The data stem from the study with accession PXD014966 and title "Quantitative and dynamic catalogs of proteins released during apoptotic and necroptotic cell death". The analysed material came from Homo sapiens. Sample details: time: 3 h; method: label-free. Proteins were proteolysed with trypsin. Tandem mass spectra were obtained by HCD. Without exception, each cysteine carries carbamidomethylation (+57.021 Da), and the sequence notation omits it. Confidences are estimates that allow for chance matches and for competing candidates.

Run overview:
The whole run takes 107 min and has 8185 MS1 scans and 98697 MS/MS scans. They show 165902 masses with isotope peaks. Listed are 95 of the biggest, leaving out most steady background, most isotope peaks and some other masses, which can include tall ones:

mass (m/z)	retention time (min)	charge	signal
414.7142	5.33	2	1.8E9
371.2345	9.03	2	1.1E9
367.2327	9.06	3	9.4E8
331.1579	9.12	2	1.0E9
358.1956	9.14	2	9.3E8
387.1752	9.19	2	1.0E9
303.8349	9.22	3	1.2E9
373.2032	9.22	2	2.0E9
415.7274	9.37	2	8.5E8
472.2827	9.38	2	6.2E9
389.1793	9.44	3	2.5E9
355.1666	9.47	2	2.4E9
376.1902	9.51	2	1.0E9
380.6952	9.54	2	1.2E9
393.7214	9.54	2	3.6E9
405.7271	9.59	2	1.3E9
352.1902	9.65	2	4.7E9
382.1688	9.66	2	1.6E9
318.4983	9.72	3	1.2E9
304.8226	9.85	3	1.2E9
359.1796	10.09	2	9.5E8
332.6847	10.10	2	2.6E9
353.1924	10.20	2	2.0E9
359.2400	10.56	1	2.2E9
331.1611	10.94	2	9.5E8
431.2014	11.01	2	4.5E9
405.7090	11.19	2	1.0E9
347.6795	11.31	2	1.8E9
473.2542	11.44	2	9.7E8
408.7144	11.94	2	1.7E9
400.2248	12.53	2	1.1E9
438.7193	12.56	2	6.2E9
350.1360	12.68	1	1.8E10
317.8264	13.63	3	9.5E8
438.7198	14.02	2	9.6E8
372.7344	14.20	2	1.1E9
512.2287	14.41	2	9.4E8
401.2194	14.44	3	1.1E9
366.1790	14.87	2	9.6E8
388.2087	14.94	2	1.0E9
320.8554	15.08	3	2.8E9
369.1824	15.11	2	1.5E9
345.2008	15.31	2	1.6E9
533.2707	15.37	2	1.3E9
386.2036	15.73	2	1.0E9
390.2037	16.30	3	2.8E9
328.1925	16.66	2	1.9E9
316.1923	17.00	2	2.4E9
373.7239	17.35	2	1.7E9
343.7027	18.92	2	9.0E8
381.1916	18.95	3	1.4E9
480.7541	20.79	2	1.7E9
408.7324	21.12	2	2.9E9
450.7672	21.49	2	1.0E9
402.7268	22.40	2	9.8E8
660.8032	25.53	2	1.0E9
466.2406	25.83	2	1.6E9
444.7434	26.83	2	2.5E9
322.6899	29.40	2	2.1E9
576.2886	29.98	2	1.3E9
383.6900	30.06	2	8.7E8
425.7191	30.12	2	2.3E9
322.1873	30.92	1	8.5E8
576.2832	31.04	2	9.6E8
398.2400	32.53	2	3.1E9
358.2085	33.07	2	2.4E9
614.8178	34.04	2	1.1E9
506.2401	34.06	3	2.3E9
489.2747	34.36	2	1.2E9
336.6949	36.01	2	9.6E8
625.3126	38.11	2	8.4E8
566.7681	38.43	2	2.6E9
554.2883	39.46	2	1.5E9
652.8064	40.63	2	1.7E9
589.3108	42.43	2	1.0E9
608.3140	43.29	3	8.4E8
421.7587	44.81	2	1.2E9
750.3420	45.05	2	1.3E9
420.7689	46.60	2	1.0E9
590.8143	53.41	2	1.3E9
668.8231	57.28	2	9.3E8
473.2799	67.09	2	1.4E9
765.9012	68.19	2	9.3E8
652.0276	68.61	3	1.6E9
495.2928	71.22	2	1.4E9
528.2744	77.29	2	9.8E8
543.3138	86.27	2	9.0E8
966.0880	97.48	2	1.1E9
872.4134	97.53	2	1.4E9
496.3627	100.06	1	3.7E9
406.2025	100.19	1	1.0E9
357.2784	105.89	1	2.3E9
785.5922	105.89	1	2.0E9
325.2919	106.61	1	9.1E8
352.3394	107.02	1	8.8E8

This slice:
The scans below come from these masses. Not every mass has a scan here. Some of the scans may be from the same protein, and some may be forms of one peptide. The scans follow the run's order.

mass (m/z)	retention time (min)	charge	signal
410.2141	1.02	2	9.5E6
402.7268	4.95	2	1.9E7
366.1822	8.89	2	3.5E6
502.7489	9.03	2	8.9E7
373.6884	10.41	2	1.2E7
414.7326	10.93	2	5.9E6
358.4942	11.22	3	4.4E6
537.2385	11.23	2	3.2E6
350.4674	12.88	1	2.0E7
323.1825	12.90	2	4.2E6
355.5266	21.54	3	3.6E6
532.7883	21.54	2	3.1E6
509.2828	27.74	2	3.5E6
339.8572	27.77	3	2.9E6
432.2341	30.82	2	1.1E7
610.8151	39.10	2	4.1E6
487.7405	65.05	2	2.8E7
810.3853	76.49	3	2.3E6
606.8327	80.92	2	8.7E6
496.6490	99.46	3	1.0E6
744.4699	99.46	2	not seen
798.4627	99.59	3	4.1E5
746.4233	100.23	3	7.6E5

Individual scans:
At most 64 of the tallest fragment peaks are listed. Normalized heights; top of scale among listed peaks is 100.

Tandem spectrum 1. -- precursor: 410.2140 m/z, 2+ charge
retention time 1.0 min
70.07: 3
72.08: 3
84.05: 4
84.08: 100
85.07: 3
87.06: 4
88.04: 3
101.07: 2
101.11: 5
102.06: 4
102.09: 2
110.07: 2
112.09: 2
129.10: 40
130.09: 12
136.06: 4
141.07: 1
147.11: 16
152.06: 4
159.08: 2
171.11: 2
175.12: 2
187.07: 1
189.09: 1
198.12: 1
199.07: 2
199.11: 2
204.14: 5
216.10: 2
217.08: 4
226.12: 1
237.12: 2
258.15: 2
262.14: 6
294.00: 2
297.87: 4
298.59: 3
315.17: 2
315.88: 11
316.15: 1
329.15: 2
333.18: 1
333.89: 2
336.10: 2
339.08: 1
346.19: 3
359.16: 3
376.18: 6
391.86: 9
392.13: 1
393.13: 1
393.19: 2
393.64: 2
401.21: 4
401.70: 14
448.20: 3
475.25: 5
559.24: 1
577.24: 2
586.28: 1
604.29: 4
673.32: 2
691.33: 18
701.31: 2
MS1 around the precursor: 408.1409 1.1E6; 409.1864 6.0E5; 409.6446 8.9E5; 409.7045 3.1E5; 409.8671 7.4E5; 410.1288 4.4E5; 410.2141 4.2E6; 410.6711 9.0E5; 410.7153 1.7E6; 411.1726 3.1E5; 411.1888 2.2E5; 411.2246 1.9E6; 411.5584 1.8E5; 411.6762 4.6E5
Suggested sequence: KSEVNDK (prob. 99%)
Source protein: Structural maintenance of chromosomes protein 1A (SMC1A, Q14683)
Annotation: V immonium 72.08, E-H2O immonium 84.05, K-NH3 immonium 84.08, N immonium 87.06, D immonium 88.04, a1+ 101.11, E immonium 102.06, y1-H2O+ 129.10, y1-NH3+ 130.09, y1+ 147.11, b2-H2O+ 198.12, b2-NH3+ 199.11, y2+ 262.14, int(SEV) 316.15, int(VND) 329.15, y3-NH3+ 359.16, y3+ 376.18, p-H2O++ 401.21, p-NH3++ 401.70, y4+ 475.25, y5-H2O+ 586.28, y5+ 604.29, b6+ 673.32, y6+ 691.33

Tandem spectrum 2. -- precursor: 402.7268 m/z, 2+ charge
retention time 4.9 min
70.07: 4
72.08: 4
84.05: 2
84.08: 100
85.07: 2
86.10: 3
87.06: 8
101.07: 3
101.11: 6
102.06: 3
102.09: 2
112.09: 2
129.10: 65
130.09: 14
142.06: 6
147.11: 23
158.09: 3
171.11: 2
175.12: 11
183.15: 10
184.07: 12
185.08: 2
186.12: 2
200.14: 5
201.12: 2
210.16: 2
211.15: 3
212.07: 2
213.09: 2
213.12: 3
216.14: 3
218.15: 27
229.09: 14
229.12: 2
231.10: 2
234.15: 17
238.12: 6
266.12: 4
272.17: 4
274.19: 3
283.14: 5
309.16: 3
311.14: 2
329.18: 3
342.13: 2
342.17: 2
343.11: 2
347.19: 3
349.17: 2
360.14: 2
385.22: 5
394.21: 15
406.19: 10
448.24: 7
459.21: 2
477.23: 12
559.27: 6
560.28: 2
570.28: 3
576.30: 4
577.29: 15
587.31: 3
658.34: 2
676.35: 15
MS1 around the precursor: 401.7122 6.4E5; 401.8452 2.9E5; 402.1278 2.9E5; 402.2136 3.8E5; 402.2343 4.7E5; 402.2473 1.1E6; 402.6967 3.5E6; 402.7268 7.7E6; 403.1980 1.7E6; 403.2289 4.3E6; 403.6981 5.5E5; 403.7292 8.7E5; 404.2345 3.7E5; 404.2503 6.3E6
Suggested sequence: KVETEAK (prob. 99%)
Source protein: Structural maintenance of chromosomes protein 1A (SMC1A, Q14683)
Annotation: V immonium 72.08, E-H2O immonium 84.05, K-NH3 immonium 84.08, a1+ 101.11, E immonium 102.06, y1-H2O+ 129.10, y1-NH3+ 130.09, y1+ 147.11, y2-H2O+ 200.14, y2-NH3+ 201.12, b2-H2O+ 210.16, b2-NH3+ 211.15, y2+ 218.15, y3-H2O+ 329.18, y3+ 347.19, int(ETE) 360.14, p-NH3++ 394.21, y4+ 448.24, y5-H2O+ 559.27, b5-NH3+ 570.28, y5+ 577.29, b5+ 587.31, b6+ 658.34, y6+ 676.35

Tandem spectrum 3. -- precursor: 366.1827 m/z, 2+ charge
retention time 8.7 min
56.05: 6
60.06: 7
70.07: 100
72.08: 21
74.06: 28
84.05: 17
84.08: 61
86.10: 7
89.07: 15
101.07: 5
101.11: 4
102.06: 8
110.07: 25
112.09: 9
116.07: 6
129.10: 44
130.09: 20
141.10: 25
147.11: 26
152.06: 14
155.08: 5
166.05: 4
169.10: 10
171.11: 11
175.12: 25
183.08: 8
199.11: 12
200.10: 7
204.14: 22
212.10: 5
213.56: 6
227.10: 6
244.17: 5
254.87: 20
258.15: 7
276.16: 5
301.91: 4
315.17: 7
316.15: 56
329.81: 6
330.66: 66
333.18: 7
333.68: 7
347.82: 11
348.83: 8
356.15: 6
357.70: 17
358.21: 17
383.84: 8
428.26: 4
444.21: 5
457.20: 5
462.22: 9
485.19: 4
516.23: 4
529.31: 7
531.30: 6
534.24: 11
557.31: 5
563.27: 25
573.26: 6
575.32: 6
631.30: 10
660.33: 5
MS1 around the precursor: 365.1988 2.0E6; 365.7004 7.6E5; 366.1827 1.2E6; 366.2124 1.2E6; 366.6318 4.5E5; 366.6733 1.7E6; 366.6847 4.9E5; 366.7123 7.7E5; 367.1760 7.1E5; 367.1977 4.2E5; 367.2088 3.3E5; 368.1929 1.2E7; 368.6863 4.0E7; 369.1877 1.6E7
Suggested sequence: APTEEGK (prob. 99%)
Source protein: Small ribosomal subunit protein mS29 (DAP3, P51398)
Annotation: P immonium 70.07, T immonium 74.06, E-H2O immonium 84.05, K-NH3 immonium 84.08, K immonium 101.11, E immonium 102.06, y1-H2O+ 129.10, y1-NH3+ 130.09, a2+ 141.10, y1+ 147.11, b2+ 169.10, int(PT-CO) 171.11, int(PT) 199.11, y2+ 204.14, y3-H2O+ 315.17, y3-NH3+ 316.15, y6++ 330.66, y3+ 333.18, y4-H2O+ 444.21, int(PTEE) 457.20, y4+ 462.22, y5+ 563.27

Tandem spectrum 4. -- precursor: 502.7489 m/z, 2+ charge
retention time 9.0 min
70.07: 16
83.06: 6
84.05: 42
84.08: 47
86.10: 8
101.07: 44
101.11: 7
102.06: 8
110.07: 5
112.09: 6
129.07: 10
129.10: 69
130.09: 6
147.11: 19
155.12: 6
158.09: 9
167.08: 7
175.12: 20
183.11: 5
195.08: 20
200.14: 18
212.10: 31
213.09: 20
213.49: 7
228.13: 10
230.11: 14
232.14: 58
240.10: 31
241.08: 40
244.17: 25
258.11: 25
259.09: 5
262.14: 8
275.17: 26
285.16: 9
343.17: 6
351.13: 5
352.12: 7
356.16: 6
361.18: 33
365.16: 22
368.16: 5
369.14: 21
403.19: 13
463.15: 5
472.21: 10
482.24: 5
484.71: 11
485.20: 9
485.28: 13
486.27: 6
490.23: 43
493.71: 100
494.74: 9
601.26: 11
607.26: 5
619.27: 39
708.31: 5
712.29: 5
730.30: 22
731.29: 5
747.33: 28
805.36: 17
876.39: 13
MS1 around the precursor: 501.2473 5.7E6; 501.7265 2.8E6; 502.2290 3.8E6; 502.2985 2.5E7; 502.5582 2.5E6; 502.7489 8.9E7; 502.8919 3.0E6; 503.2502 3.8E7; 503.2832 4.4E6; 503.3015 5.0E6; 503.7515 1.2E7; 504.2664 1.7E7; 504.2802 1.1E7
Suggested sequence: KAPTTDEDK (prob. 90%)
Source protein: Eukaryotic translation initiation factor 3 subunit C-like protein (EIF3CL, B5ME19) (or a close relative)
Annotation: P immonium 70.07, E-H2O immonium 84.05, K-NH3 immonium 84.08, a1+ 101.11, E immonium 102.06, y1-H2O+ 129.10, y1-NH3+ 130.09, y1+ 147.11, b2-NH3+ 183.11, b2+ 200.14, y2+ 262.14, y7++ 403.19, y5+ 607.26, y6+ 708.31, y7+ 805.36, y8+ 876.39

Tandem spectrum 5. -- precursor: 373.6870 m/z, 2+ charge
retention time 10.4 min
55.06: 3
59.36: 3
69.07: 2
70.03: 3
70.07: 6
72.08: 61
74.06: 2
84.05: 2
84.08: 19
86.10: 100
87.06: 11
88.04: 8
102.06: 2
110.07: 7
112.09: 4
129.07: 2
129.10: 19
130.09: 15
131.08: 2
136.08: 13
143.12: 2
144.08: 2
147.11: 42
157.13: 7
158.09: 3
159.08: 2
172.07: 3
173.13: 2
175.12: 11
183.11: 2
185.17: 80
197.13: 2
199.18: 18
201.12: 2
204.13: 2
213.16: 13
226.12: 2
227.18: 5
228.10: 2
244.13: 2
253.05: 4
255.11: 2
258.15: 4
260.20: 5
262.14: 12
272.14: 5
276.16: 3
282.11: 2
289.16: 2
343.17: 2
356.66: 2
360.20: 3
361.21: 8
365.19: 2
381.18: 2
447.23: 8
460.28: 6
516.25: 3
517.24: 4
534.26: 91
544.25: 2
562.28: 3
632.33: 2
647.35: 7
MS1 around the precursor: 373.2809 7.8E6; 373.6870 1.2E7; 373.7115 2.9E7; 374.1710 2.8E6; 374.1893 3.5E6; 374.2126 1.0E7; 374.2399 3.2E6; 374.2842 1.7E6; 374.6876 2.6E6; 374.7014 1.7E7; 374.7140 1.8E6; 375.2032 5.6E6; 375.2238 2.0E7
Suggested sequence: NGDVVDK (prob. 99%)
Source protein: Thioredoxin, mitochondrial (TXN2, Q99757)
Annotation: V immonium 72.08, K-NH3 immonium 84.08, a1+ 87.06, D immonium 88.04, y1-H2O+ 129.10, y1-NH3+ 130.09, a2+ 144.08, y1+ 147.11, b2+ 172.07, y2-H2O+ 244.13, y2+ 262.14, y3+ 361.21, y4+ 460.28, y6+ 632.33

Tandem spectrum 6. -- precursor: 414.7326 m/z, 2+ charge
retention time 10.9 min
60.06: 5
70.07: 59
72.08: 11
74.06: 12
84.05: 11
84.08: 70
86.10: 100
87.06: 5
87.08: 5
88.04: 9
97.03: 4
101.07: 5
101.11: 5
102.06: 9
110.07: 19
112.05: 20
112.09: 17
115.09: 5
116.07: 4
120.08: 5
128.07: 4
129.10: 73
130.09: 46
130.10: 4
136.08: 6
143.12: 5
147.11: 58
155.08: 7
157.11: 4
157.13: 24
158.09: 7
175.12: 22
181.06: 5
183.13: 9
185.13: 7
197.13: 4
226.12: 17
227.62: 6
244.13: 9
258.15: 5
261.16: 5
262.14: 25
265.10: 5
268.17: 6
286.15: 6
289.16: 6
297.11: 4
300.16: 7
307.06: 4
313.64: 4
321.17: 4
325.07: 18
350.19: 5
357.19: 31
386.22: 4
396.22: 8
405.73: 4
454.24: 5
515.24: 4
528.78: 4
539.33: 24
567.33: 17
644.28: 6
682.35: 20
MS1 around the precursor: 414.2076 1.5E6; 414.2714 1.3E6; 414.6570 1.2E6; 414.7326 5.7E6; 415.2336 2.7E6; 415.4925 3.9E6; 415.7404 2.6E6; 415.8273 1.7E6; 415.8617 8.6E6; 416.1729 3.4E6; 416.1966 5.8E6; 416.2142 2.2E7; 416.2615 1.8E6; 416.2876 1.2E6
Suggested sequence: REAPIDK (prob. 95%)
Source protein: Myosin regulatory light chain 12A (MYL12A, P19105) (or a close relative)
Annotation: P immonium 70.07, E-H2O immonium 84.05, K-NH3 immonium 84.08, L/I immonium 86.10, D immonium 88.04, K immonium 101.11, E immonium 102.06, R-NH3 immonium 112.09, y1-H2O+ 129.10, y1-NH3+ 130.09, y1-H2O+ 13C 130.10, y1+ 147.11, b4++ 227.62, y2-H2O+ 244.13, y2+ 262.14, b2+ 286.15, b3+ 357.19, p-H2O++ 405.73, b4+ 454.24, a5+ 539.33, b5+ 567.33, b6+ 682.35

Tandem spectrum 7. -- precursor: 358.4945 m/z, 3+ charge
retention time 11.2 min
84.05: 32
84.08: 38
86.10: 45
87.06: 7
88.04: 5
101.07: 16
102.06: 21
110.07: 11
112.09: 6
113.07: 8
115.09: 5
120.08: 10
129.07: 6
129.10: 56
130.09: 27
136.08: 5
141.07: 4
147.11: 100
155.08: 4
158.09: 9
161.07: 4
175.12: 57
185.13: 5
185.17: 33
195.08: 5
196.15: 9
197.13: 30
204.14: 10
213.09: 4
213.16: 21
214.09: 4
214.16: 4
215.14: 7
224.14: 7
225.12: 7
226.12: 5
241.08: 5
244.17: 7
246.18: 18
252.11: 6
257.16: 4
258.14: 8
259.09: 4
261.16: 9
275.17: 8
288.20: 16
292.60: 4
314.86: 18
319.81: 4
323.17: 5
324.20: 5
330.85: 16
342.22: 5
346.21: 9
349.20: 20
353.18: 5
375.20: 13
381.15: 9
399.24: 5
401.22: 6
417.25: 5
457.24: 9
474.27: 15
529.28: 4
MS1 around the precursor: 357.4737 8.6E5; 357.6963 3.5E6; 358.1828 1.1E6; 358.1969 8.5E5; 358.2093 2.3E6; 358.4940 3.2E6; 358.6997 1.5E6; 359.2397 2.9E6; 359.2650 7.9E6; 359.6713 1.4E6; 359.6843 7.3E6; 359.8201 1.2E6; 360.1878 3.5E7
Suggested sequence: NHEM(+15.99)EEIR (prob. 95%)
Source protein: Structural maintenance of chromosomes protein 1A (SMC1A, Q14683)
Annotation: E-H2O immonium 84.05, L/I immonium 86.10, a1+ 87.06, E immonium 102.06, H immonium 110.07, R-NH3 immonium 112.09, y1-NH3+ 158.09, y1+ 175.12, b2+ 252.11, y2+ 288.20, b3+ 381.15, y3-H2O+ 399.24, y3+ 417.25

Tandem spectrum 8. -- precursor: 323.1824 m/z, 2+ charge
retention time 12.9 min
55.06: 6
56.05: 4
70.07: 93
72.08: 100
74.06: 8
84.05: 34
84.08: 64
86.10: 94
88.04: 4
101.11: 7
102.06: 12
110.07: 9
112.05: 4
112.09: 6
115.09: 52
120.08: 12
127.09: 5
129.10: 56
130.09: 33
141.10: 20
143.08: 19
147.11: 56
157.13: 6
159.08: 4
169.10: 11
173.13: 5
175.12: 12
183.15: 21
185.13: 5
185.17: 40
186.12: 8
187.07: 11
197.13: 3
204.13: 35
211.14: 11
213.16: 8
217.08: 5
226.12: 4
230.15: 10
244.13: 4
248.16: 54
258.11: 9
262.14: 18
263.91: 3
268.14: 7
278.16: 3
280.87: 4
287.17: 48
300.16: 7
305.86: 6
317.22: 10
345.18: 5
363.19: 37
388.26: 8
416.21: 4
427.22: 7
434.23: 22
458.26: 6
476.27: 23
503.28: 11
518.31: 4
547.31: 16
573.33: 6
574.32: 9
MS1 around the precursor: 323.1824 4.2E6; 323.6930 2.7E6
Suggested sequence: AADALGK (prob. 99%)
Source protein: Stalled ribosome sensor GCN1 (GCN1, Q92616)
Annotation: K-NH3 immonium 84.08, L/I immonium 86.10, D immonium 88.04, K immonium 101.11, a2+ 115.09, y1-H2O+ 129.10, y1-NH3+ 130.09, b2+ 143.08, y1+ 147.11, y2-H2O+ 186.12, y2+ 204.13, b3+ 258.11, int(DAL) 300.16, y3+ 317.22, y4+ 388.26, y5+ 503.28, y6+ 574.32

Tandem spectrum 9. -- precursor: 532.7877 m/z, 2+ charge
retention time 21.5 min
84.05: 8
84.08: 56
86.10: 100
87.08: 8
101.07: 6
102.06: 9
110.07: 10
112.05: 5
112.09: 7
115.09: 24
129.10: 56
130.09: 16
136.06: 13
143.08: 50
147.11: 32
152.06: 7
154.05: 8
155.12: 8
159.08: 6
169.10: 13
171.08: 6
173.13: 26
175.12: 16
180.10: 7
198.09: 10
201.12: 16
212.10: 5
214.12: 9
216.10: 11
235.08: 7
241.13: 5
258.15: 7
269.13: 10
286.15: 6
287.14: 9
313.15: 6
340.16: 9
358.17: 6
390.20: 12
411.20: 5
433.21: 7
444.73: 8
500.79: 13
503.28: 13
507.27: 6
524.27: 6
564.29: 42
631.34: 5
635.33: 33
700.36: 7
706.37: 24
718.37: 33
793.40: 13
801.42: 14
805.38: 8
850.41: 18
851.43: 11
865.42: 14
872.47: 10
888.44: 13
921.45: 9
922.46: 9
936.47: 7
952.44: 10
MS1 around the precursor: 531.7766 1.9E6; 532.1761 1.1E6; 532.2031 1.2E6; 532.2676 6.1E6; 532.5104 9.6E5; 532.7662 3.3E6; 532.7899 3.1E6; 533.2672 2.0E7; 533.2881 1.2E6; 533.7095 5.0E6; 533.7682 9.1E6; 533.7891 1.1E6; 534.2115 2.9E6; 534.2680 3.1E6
Suggested sequence: KAEIM(+15.99)ESIK (prob. 98%)
Source protein: Structural maintenance of chromosomes protein 1A (SMC1A, Q14683)
Annotation: E-H2O immonium 84.05, K-NH3 immonium 84.08, L/I immonium 86.10, E immonium 102.06, y1-H2O+ 129.10, y1-NH3+ 130.09, y1+ 147.11, b5-H2O++ 286.15, p-CH4SO++ 500.79, p-NH3++ 524.27, y6-H2O+ 718.37, b7+ 805.38, y7+ 865.42, y8-CH4SO+ 872.47, y8+ 936.47
Probable co-eluting peptide: AAAGSAAGGFQR (2+, m/z 532.27): b2+ 143.08, y1+ 175.12, b3+ 214.12, b5+ 358.17, y4+ 507.27, y5+ 564.29, y6+ 635.33, y7+ 706.37, y8+ 793.40, y9+ 850.41, y10+ 921.45

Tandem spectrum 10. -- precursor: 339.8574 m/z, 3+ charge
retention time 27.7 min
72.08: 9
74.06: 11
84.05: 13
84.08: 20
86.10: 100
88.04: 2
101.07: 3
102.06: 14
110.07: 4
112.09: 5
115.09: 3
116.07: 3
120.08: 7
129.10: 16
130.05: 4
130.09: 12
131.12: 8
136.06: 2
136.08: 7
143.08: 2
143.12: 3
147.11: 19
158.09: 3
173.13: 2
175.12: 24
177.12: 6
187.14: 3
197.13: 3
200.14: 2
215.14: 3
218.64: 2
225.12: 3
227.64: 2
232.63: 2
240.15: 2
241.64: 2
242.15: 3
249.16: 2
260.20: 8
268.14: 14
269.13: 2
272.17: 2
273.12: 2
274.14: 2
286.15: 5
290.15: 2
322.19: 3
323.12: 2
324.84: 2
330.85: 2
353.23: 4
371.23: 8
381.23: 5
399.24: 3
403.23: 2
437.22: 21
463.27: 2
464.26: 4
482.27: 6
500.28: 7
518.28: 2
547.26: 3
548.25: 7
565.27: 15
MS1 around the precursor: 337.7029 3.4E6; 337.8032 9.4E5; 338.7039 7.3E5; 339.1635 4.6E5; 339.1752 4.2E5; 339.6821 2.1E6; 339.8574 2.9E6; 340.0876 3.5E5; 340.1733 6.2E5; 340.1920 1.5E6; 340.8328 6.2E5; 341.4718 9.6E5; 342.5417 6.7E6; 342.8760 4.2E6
Suggested sequence: ERLTEELK (prob. 95%)
Source protein: Structural maintenance of chromosomes protein 1A (SMC1A, Q14683)
Annotation: y1++ 74.06, E-H2O immonium 84.05, K-NH3 immonium 84.08, L/I immonium 86.10, a1+ 102.06, R-NH3 immonium 112.09, y1-H2O+ 129.10, y1-NH3+ 130.09, y1+ 147.11, int(LT-CO) 187.14, int(LT-H2O) 197.13, int(LT) 215.14, b4-H2O++ 241.64, y2+ 260.20, b2-H2O+ 268.14, b2-NH3+ 269.13, b2+ 286.15, y3-H2O+ 371.23, b3-H2O+ 381.23, b3+ 399.24, b4-H2O+ 482.27, y4-H2O+ 500.28, y4+ 518.28

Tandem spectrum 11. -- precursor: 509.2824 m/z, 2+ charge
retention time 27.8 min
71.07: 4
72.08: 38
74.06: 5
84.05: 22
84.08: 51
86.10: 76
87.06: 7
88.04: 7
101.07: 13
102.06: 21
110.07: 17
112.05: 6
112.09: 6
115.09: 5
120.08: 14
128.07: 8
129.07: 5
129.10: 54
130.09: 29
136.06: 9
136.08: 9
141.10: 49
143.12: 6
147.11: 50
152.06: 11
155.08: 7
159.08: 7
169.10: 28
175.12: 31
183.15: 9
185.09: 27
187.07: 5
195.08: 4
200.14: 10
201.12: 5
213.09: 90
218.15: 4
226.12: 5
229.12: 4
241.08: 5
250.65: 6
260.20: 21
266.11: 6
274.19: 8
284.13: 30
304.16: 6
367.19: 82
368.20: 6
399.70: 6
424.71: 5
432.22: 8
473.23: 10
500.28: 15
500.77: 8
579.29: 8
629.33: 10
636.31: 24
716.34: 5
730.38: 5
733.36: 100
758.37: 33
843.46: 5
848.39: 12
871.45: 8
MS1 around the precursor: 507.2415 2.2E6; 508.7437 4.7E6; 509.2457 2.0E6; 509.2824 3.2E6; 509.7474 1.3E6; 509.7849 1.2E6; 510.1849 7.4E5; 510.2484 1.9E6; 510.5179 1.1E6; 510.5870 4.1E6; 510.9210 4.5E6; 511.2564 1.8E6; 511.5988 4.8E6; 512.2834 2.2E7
Suggested sequence: ERLTEELK (prob. 90%)
Source protein: Structural maintenance of chromosomes protein 1A (SMC1A, Q14683)
Annotation: T immonium 74.06, E-H2O immonium 84.05, K-NH3 immonium 84.08, L/I immonium 86.10, a1+ 102.06, R-NH3 immonium 112.09, y1-H2O+ 129.10, y1-NH3+ 130.09, y1+ 147.11, b4++ 250.65, y2+ 260.20, int(LTEE) 473.23, b4+ 500.28, p-NH3++ 500.77, b5+ 629.33, a6+ 730.38, b6+ 758.37, a7+ 843.46, b7+ 871.45

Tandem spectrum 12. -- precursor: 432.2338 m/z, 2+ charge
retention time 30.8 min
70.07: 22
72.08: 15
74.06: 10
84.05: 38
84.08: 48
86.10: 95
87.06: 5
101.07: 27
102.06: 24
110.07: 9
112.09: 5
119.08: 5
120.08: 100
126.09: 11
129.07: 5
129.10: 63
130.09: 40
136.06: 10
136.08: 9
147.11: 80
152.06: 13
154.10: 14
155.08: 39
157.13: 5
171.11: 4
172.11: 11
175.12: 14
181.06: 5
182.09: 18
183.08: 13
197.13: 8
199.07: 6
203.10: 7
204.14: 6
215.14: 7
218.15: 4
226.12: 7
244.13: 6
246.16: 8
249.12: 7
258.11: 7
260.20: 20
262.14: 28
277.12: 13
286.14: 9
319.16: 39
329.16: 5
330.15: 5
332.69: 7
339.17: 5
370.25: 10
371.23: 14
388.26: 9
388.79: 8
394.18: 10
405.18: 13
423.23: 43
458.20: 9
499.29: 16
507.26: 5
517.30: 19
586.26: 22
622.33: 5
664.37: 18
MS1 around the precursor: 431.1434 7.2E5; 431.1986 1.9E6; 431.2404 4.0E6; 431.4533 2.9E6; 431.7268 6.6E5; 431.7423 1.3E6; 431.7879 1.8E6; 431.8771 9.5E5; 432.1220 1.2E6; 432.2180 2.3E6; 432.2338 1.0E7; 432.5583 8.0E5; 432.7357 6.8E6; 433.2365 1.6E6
Suggested sequence: QAFEQIK (prob. 99%)
Source protein: Structural maintenance of chromosomes protein 1A (SMC1A, Q14683)
Annotation: E-H2O immonium 84.05, K-NH3 immonium 84.08, L/I immonium 86.10, a1+ 101.07, E immonium 102.06, F immonium 120.08, y1-H2O+ 129.10, y1-NH3+ 130.09, y1+ 147.11, a2+ 172.11, b2-H2O+ 182.09, b2-NH3+ 183.08, int(FE-CO) 249.12, int(EQ) 258.11, y2+ 260.20, int(FE) 277.12, b3-H2O+ 329.16, b3-NH3+ 330.15, y5++ 332.69, y3-H2O+ 370.25, y3-NH3+ 371.23, y3+ 388.26, int(FEQ) 405.18, p-H2O++ 423.23, b4-H2O+ 458.20, y4-H2O+ 499.29, y4+ 517.30, b5-H2O+ 586.26, y5+ 664.37

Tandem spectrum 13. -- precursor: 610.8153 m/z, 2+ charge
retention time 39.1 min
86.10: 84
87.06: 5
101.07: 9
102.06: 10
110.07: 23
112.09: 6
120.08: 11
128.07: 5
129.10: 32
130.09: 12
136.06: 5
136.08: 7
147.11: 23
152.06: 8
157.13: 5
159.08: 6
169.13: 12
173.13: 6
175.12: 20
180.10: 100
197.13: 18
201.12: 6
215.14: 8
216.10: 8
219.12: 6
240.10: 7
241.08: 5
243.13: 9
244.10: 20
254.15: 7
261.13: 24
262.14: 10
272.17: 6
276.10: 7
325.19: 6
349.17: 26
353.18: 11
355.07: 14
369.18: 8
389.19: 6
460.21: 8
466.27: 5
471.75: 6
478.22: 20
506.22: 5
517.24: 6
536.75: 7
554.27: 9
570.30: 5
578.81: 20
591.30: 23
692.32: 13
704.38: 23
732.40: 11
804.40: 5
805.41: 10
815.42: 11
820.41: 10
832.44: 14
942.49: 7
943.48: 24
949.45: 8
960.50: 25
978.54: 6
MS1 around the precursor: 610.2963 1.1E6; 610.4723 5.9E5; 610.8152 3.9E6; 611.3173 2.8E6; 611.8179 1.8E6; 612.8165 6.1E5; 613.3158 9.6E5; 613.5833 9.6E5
Suggested sequence: LM(+15.99)QQLLESDK (prob. 99%)
Source protein: Stalled ribosome sensor GCN1 (GCN1, Q92616)
Annotation: L/I immonium 86.10, Q immonium 101.07, E immonium 102.06, y1-H2O+ 129.10, y1-NH3+ 130.09, y1+ 147.11, b2-CH4SO+ 197.13, int(LE-CO) 215.14, int(LE) 243.13, b2+ 261.13, y2+ 262.14, int(M(+15.99)Q) 276.10, b3-CH4SO+ 325.19, y3+ 349.17, b3+ 389.19, y4-H2O+ 460.21, y8-H2O++ 471.75, y4+ 478.22, b4+ 517.24, y9++ 554.27, p-CH4SO++ 578.81, y5+ 591.30, y6+ 704.38, y7-NH3+ 815.42, y7+ 832.44, y8-H2O+ 942.49, y8-NH3+ 943.48, y8+ 960.50

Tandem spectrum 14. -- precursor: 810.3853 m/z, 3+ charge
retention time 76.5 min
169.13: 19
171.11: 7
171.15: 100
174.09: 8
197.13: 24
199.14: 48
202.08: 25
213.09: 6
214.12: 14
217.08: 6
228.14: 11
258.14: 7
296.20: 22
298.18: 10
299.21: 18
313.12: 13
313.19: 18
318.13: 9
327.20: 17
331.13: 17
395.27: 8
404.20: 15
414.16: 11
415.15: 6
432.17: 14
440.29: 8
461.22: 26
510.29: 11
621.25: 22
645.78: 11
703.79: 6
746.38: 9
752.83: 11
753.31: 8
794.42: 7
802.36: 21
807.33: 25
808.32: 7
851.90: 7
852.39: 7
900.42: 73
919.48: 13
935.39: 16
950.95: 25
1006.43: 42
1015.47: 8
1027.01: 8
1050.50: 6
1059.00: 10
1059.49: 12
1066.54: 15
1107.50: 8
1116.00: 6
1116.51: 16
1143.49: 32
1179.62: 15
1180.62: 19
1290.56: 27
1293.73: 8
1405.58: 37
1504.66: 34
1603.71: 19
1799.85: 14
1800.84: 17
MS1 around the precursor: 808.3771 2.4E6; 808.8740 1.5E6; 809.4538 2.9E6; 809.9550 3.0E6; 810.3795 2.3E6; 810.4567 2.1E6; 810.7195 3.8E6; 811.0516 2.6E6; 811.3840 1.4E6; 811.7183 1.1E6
Suggested sequence: VVNSETPVVVDFHAQWCGPCK (prob. 99%)
Source protein: Thioredoxin, mitochondrial (TXN2, Q99757)
Annotation: int(PV-CO) 169.13, a2+ 171.15, int(NS-CO) 174.09, int(PV) 197.13, b2+ 199.14, int(NS) 202.08, int(VN) 214.12, int(SE) 217.08, int(PVV) 296.20, int(TPV) 298.18, int(NSE-H2O) 313.12, b3+ 313.19, int(SET) 318.13, int(NSE) 331.13, int(PVVV) 395.27, y3+ 404.20, int(NSET) 432.17, y4+ 461.22, int(PVVVD) 510.29, y5+ 621.25, y10++ 645.78, y12++ 752.83, y13++ 802.36, y6+ 807.33, y14++ 851.90, y15++ 900.42, y7+ 935.39, y16++ 950.95, y8+ 1006.43, y17++ 1015.47, y18++ 1059.00, y19-NH3++ 1107.50, y19++ 1116.00, y19++ 13C 1116.51, y9+ 1143.49, y10+ 1290.56, y11+ 1405.58, y12+ 1504.66, y13+ 1603.71, y15+ 1799.85, y15+ 13C 1800.84

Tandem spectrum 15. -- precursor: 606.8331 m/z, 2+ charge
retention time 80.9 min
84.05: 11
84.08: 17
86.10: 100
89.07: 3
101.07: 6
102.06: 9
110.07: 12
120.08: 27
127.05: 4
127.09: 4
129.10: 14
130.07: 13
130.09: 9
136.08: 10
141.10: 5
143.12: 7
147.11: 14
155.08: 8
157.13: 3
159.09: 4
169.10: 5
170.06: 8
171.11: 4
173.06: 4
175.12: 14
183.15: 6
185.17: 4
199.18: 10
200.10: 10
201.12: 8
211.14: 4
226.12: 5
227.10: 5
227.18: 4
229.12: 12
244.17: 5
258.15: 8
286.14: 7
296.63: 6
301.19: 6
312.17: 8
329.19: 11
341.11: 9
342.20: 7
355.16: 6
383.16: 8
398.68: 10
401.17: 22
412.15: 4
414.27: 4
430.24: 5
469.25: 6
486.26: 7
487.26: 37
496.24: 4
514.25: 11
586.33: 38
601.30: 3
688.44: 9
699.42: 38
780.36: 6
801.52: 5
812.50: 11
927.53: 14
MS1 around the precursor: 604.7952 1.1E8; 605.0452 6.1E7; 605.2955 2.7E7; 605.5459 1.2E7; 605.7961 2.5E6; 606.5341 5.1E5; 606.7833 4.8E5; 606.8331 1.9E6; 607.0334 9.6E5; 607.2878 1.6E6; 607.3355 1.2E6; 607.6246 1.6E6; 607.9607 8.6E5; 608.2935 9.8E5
Suggested sequence: N(+0.98)GIDILVGTPGR (prob. 99%)
Source protein: Nucleolar RNA helicase 2 (DDX21, Q9NR30) (or a close relative)
Annotation: L/I immonium 86.10, int(PG-CO) 127.09, int(GI-CO) 143.12, int(PG) 155.08, int(GI) 171.11, b2+ 173.06, y1+ 175.12, int(IL-CO) 199.18, int(ID-CO) 201.12, int(IL) 227.18, int(ID) 229.12, a3+ 258.15, b3+ 286.14, y3-NH3+ 312.17, y3+ 329.19, int(IDI) 342.20, b4-H2O+ 383.16, b4+ 401.17, y4+ 430.24, y5-H2O+ 469.25, a5+ 486.26, y5+ 487.26, b5-H2O+ 496.24, b5+ 514.25, y6+ 586.33, y7+ 699.42, y8+ 812.50, y9+ 927.53

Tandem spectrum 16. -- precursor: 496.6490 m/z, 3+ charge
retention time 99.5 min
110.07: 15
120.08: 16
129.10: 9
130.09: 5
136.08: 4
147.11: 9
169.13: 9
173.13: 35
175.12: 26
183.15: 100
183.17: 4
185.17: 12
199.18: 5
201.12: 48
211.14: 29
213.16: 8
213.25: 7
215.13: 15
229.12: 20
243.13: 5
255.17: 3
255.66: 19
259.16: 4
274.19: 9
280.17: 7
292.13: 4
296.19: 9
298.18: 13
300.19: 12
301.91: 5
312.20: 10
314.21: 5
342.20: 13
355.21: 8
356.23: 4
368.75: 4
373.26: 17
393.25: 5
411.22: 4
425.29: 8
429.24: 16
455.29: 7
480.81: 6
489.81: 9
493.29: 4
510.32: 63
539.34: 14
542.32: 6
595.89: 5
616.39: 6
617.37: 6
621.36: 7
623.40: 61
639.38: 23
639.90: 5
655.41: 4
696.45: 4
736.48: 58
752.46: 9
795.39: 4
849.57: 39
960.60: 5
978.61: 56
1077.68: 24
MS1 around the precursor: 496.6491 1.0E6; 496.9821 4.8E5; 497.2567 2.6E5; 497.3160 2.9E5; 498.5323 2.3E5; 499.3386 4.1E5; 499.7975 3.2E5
Suggested sequence: PLSLVEIILHVVR (prob. 99%)
Source protein: 26S proteasome non-ATPase regulatory subunit 13 (PSMD13, Q9UNM6)
Annotation: H immonium 110.07, int(LS-CO) 173.13, y1+ 175.12, a2+ 183.15, int(LV-CO) 185.17, int(LS) 201.12, b2+ 211.14, int(LV) 213.16, int(VE) 229.12, int(EI) 243.13, y4++ 255.66, y2+ 274.19, b3-H2O+ 280.17, b3+ 298.18, int(SLV) 300.19, y5++ 312.20, int(LSL) 314.21, int(LVE) 342.20, y3-NH3+ 356.23, y6++ 368.75, y3+ 373.26, b4-H2O+ 393.25, y7++ 425.29, int(SLVE) 429.24, int(LVEI) 455.29, y8-H2O++ 480.81, y8++ 489.81, y4-NH3+ 493.29, y4+ 510.32, y9++ 539.34, y10++ 595.89, b6-H2O+ 621.36, y5+ 623.40, b6+ 639.38, y6+ 736.48, b7+ 752.46, y7+ 849.57, y9+ 1077.68

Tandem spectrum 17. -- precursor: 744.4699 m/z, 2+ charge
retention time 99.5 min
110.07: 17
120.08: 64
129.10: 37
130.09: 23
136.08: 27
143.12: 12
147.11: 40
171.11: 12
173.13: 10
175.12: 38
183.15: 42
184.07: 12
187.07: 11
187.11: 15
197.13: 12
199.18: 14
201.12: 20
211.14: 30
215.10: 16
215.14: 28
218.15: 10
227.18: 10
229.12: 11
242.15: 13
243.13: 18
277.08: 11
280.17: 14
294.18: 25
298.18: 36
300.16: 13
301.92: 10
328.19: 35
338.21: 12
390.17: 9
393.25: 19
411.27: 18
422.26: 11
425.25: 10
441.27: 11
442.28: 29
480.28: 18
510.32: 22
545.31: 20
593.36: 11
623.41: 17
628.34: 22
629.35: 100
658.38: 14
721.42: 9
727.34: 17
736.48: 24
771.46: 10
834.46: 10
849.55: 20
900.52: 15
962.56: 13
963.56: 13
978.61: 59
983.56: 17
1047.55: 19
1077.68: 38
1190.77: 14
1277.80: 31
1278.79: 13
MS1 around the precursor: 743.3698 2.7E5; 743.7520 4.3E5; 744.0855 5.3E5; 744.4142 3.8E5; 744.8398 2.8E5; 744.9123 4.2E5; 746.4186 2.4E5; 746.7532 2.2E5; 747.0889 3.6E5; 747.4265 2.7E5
The same neutral mass as scan 16, at another charge and at about the same time. Shared peaks include scan 16's b2+, b3+, y1+, y5+, y6+, y7+ and y9+.
Suggested sequence: PLSLVEIILHVVR (prob. 99%)
Source protein: 26S proteasome non-ATPase regulatory subunit 13 (PSMD13, Q9UNM6)
Annotation: H immonium 110.07, y1+ 175.12, a2+ 183.15, b2+ 211.14, b3-H2O+ 280.17, b3+ 298.18, b4-H2O+ 393.25, b4+ 411.27, b5+ 510.32, y5+ 623.41, y6+ 736.48, y7+ 849.55, b9+ 978.61, y9+ 1077.68, y10+ 1190.77, y11+ 1277.80

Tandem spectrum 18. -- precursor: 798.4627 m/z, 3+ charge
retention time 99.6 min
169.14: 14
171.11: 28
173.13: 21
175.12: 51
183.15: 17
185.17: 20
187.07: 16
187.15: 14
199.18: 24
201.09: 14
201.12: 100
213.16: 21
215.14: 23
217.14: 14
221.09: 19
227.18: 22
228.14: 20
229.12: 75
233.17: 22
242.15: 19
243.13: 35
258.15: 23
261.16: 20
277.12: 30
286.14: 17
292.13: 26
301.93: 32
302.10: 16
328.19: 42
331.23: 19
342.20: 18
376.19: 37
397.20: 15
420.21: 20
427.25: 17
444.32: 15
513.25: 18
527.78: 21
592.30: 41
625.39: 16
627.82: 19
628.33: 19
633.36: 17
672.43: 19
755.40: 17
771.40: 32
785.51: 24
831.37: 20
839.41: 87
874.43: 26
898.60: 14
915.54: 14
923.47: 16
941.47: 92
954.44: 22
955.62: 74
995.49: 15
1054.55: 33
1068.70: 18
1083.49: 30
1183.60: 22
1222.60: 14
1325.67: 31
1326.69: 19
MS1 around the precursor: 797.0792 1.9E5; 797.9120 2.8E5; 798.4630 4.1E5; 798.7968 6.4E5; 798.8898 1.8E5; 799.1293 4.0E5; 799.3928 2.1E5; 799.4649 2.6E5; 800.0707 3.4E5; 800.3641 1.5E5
Suggested sequence: RLQELDGELEAALGLLDIILAK (prob. 99%)
Source protein: Stalled ribosome sensor GCN1 (GCN1, Q92616)
Annotation: y2-NH3+ 201.12, int(ALG) 242.15, int(LDG) 286.14, int(DGE) 302.10, y3+ 331.23, int(LLD) 342.20, y4+ 444.32, b9++ 527.78, b10++ 592.30, b11++ 627.82, b11++ 13C 628.33, y6+ 672.43, b6+ 755.40, y7+ 785.51, y8+ 898.60, b8+ 941.47, y9+ 955.62, b9+ 1054.55, y10+ 1068.70, b10+ 1183.60, b12+ 1325.67

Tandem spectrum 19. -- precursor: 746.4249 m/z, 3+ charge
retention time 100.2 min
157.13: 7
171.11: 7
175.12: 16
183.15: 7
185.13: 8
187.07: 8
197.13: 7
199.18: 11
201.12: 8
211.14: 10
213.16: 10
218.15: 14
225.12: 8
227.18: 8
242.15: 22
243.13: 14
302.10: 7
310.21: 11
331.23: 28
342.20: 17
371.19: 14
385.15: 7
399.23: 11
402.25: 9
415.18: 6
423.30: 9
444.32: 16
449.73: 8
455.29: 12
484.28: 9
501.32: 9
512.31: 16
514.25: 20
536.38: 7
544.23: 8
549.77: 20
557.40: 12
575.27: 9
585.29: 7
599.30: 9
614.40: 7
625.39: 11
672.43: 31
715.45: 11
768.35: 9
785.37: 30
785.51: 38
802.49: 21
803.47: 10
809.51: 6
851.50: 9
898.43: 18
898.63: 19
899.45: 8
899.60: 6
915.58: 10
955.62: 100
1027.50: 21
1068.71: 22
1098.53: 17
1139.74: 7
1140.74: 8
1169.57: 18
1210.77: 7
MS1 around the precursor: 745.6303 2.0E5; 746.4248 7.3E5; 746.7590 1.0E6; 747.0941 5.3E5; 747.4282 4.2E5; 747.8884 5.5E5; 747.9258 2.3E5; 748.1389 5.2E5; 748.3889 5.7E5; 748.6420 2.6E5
Relative to scan 18, this peptide measures about 156.11 Da lighter. Recurring here: scan 18's y3+, y4+, y6+, y7+, y9+ and y10+. Moved by the same mass: that scan's b6+ to 599.30 (b5+ here), b8+ to 785.37 (b7+ here), b10+ to 1027.50 (b9+ here), b12+ to 1169.57 (b11+ here).
Suggested sequence: LQELDGELEAALGLLDIILAK (prob. 99%)
Source protein: Stalled ribosome sensor GCN1 (GCN1, Q92616)
Annotation: int(AL-CO) 157.13, int(LG) 171.11, int(AL) 185.13, int(GE) 187.07, int(LL-CO) 199.18, y2-NH3+ 201.12, y2+ 218.15, b2-NH3+ 225.12, int(LL) 227.18, b2+ 242.15, int(EL) 243.13, int(DGE) 302.10, y3+ 331.23, int(LLD) 342.20, b3+ 371.19, int(GLLD) 399.23, int(ELDG) 415.18, y4+ 444.32, int(LLDI) 455.29, b4+ 484.28, y5+ 557.40, b5+ 599.30, y6+ 672.43, b7+ 785.37, y7+ 785.51, y9+ 955.62, b9+ 1027.50, y10+ 1068.71, b10+ 1098.53, y11+ 1139.74, y11+ 13C 1140.74, b11+ 1169.57, y12+ 1210.77

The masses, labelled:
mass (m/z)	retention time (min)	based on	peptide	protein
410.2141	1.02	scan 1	KSEVNDK	SMC1A
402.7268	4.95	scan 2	KVETEAK	SMC1A
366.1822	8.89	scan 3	APTEEGK	DAP3
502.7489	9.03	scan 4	KAPTTDEDK	EIF3CL (or a close relative)
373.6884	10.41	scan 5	NGDVVDK	TXN2
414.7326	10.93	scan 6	REAPIDK	MYL12A (or a close relative)
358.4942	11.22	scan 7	NHEM(+15.99)EEIR	SMC1A
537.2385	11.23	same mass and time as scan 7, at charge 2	NHEM(+15.99)EEIR	SMC1A
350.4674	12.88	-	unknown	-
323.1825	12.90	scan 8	AADALGK	GCN1
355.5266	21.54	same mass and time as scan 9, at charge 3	KAEIM(+15.99)ESIK	SMC1A
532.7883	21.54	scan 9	KAEIM(+15.99)ESIK	SMC1A
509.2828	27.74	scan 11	ERLTEELK	SMC1A
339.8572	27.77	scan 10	ERLTEELK	SMC1A
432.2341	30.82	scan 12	QAFEQIK	SMC1A
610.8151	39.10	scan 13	LM(+15.99)QQLLESDK	GCN1
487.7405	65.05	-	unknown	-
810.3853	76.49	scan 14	VVNSETPVVVDFHAQWCGPCK	TXN2
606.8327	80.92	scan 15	N(+0.98)GIDILVGTPGR	DDX21 (or a close relative)
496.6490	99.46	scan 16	PLSLVEIILHVVR	PSMD13
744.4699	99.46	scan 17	PLSLVEIILHVVR	PSMD13
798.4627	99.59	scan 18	RLQELDGELEAALGLLDIILAK	GCN1
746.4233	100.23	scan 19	LQELDGELEAALGLLDIILAK	GCN1

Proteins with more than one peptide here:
- Scans 1, 2, 7, 9, 10, 11 and 12: 6 peptides of Structural maintenance of chromosomes protein 1A (SMC1A, Q14683). These scans cover residues 414-420, 500-508, 679-686, 881-895 and 1057-1063 of its 1233 residues.
- Scans 5 and 14: 2 peptides of Thioredoxin, mitochondrial (TXN2, Q99757). These scans cover residues 74-94 and 141-147 of its 166 residues.
- Scans 8, 13, 18 and 19: 4 peptides of Stalled ribosome sensor GCN1 (GCN1, Q92616). These scans cover residues 847-868, 1381-1390 and 2367-2373 of its 2671 residues.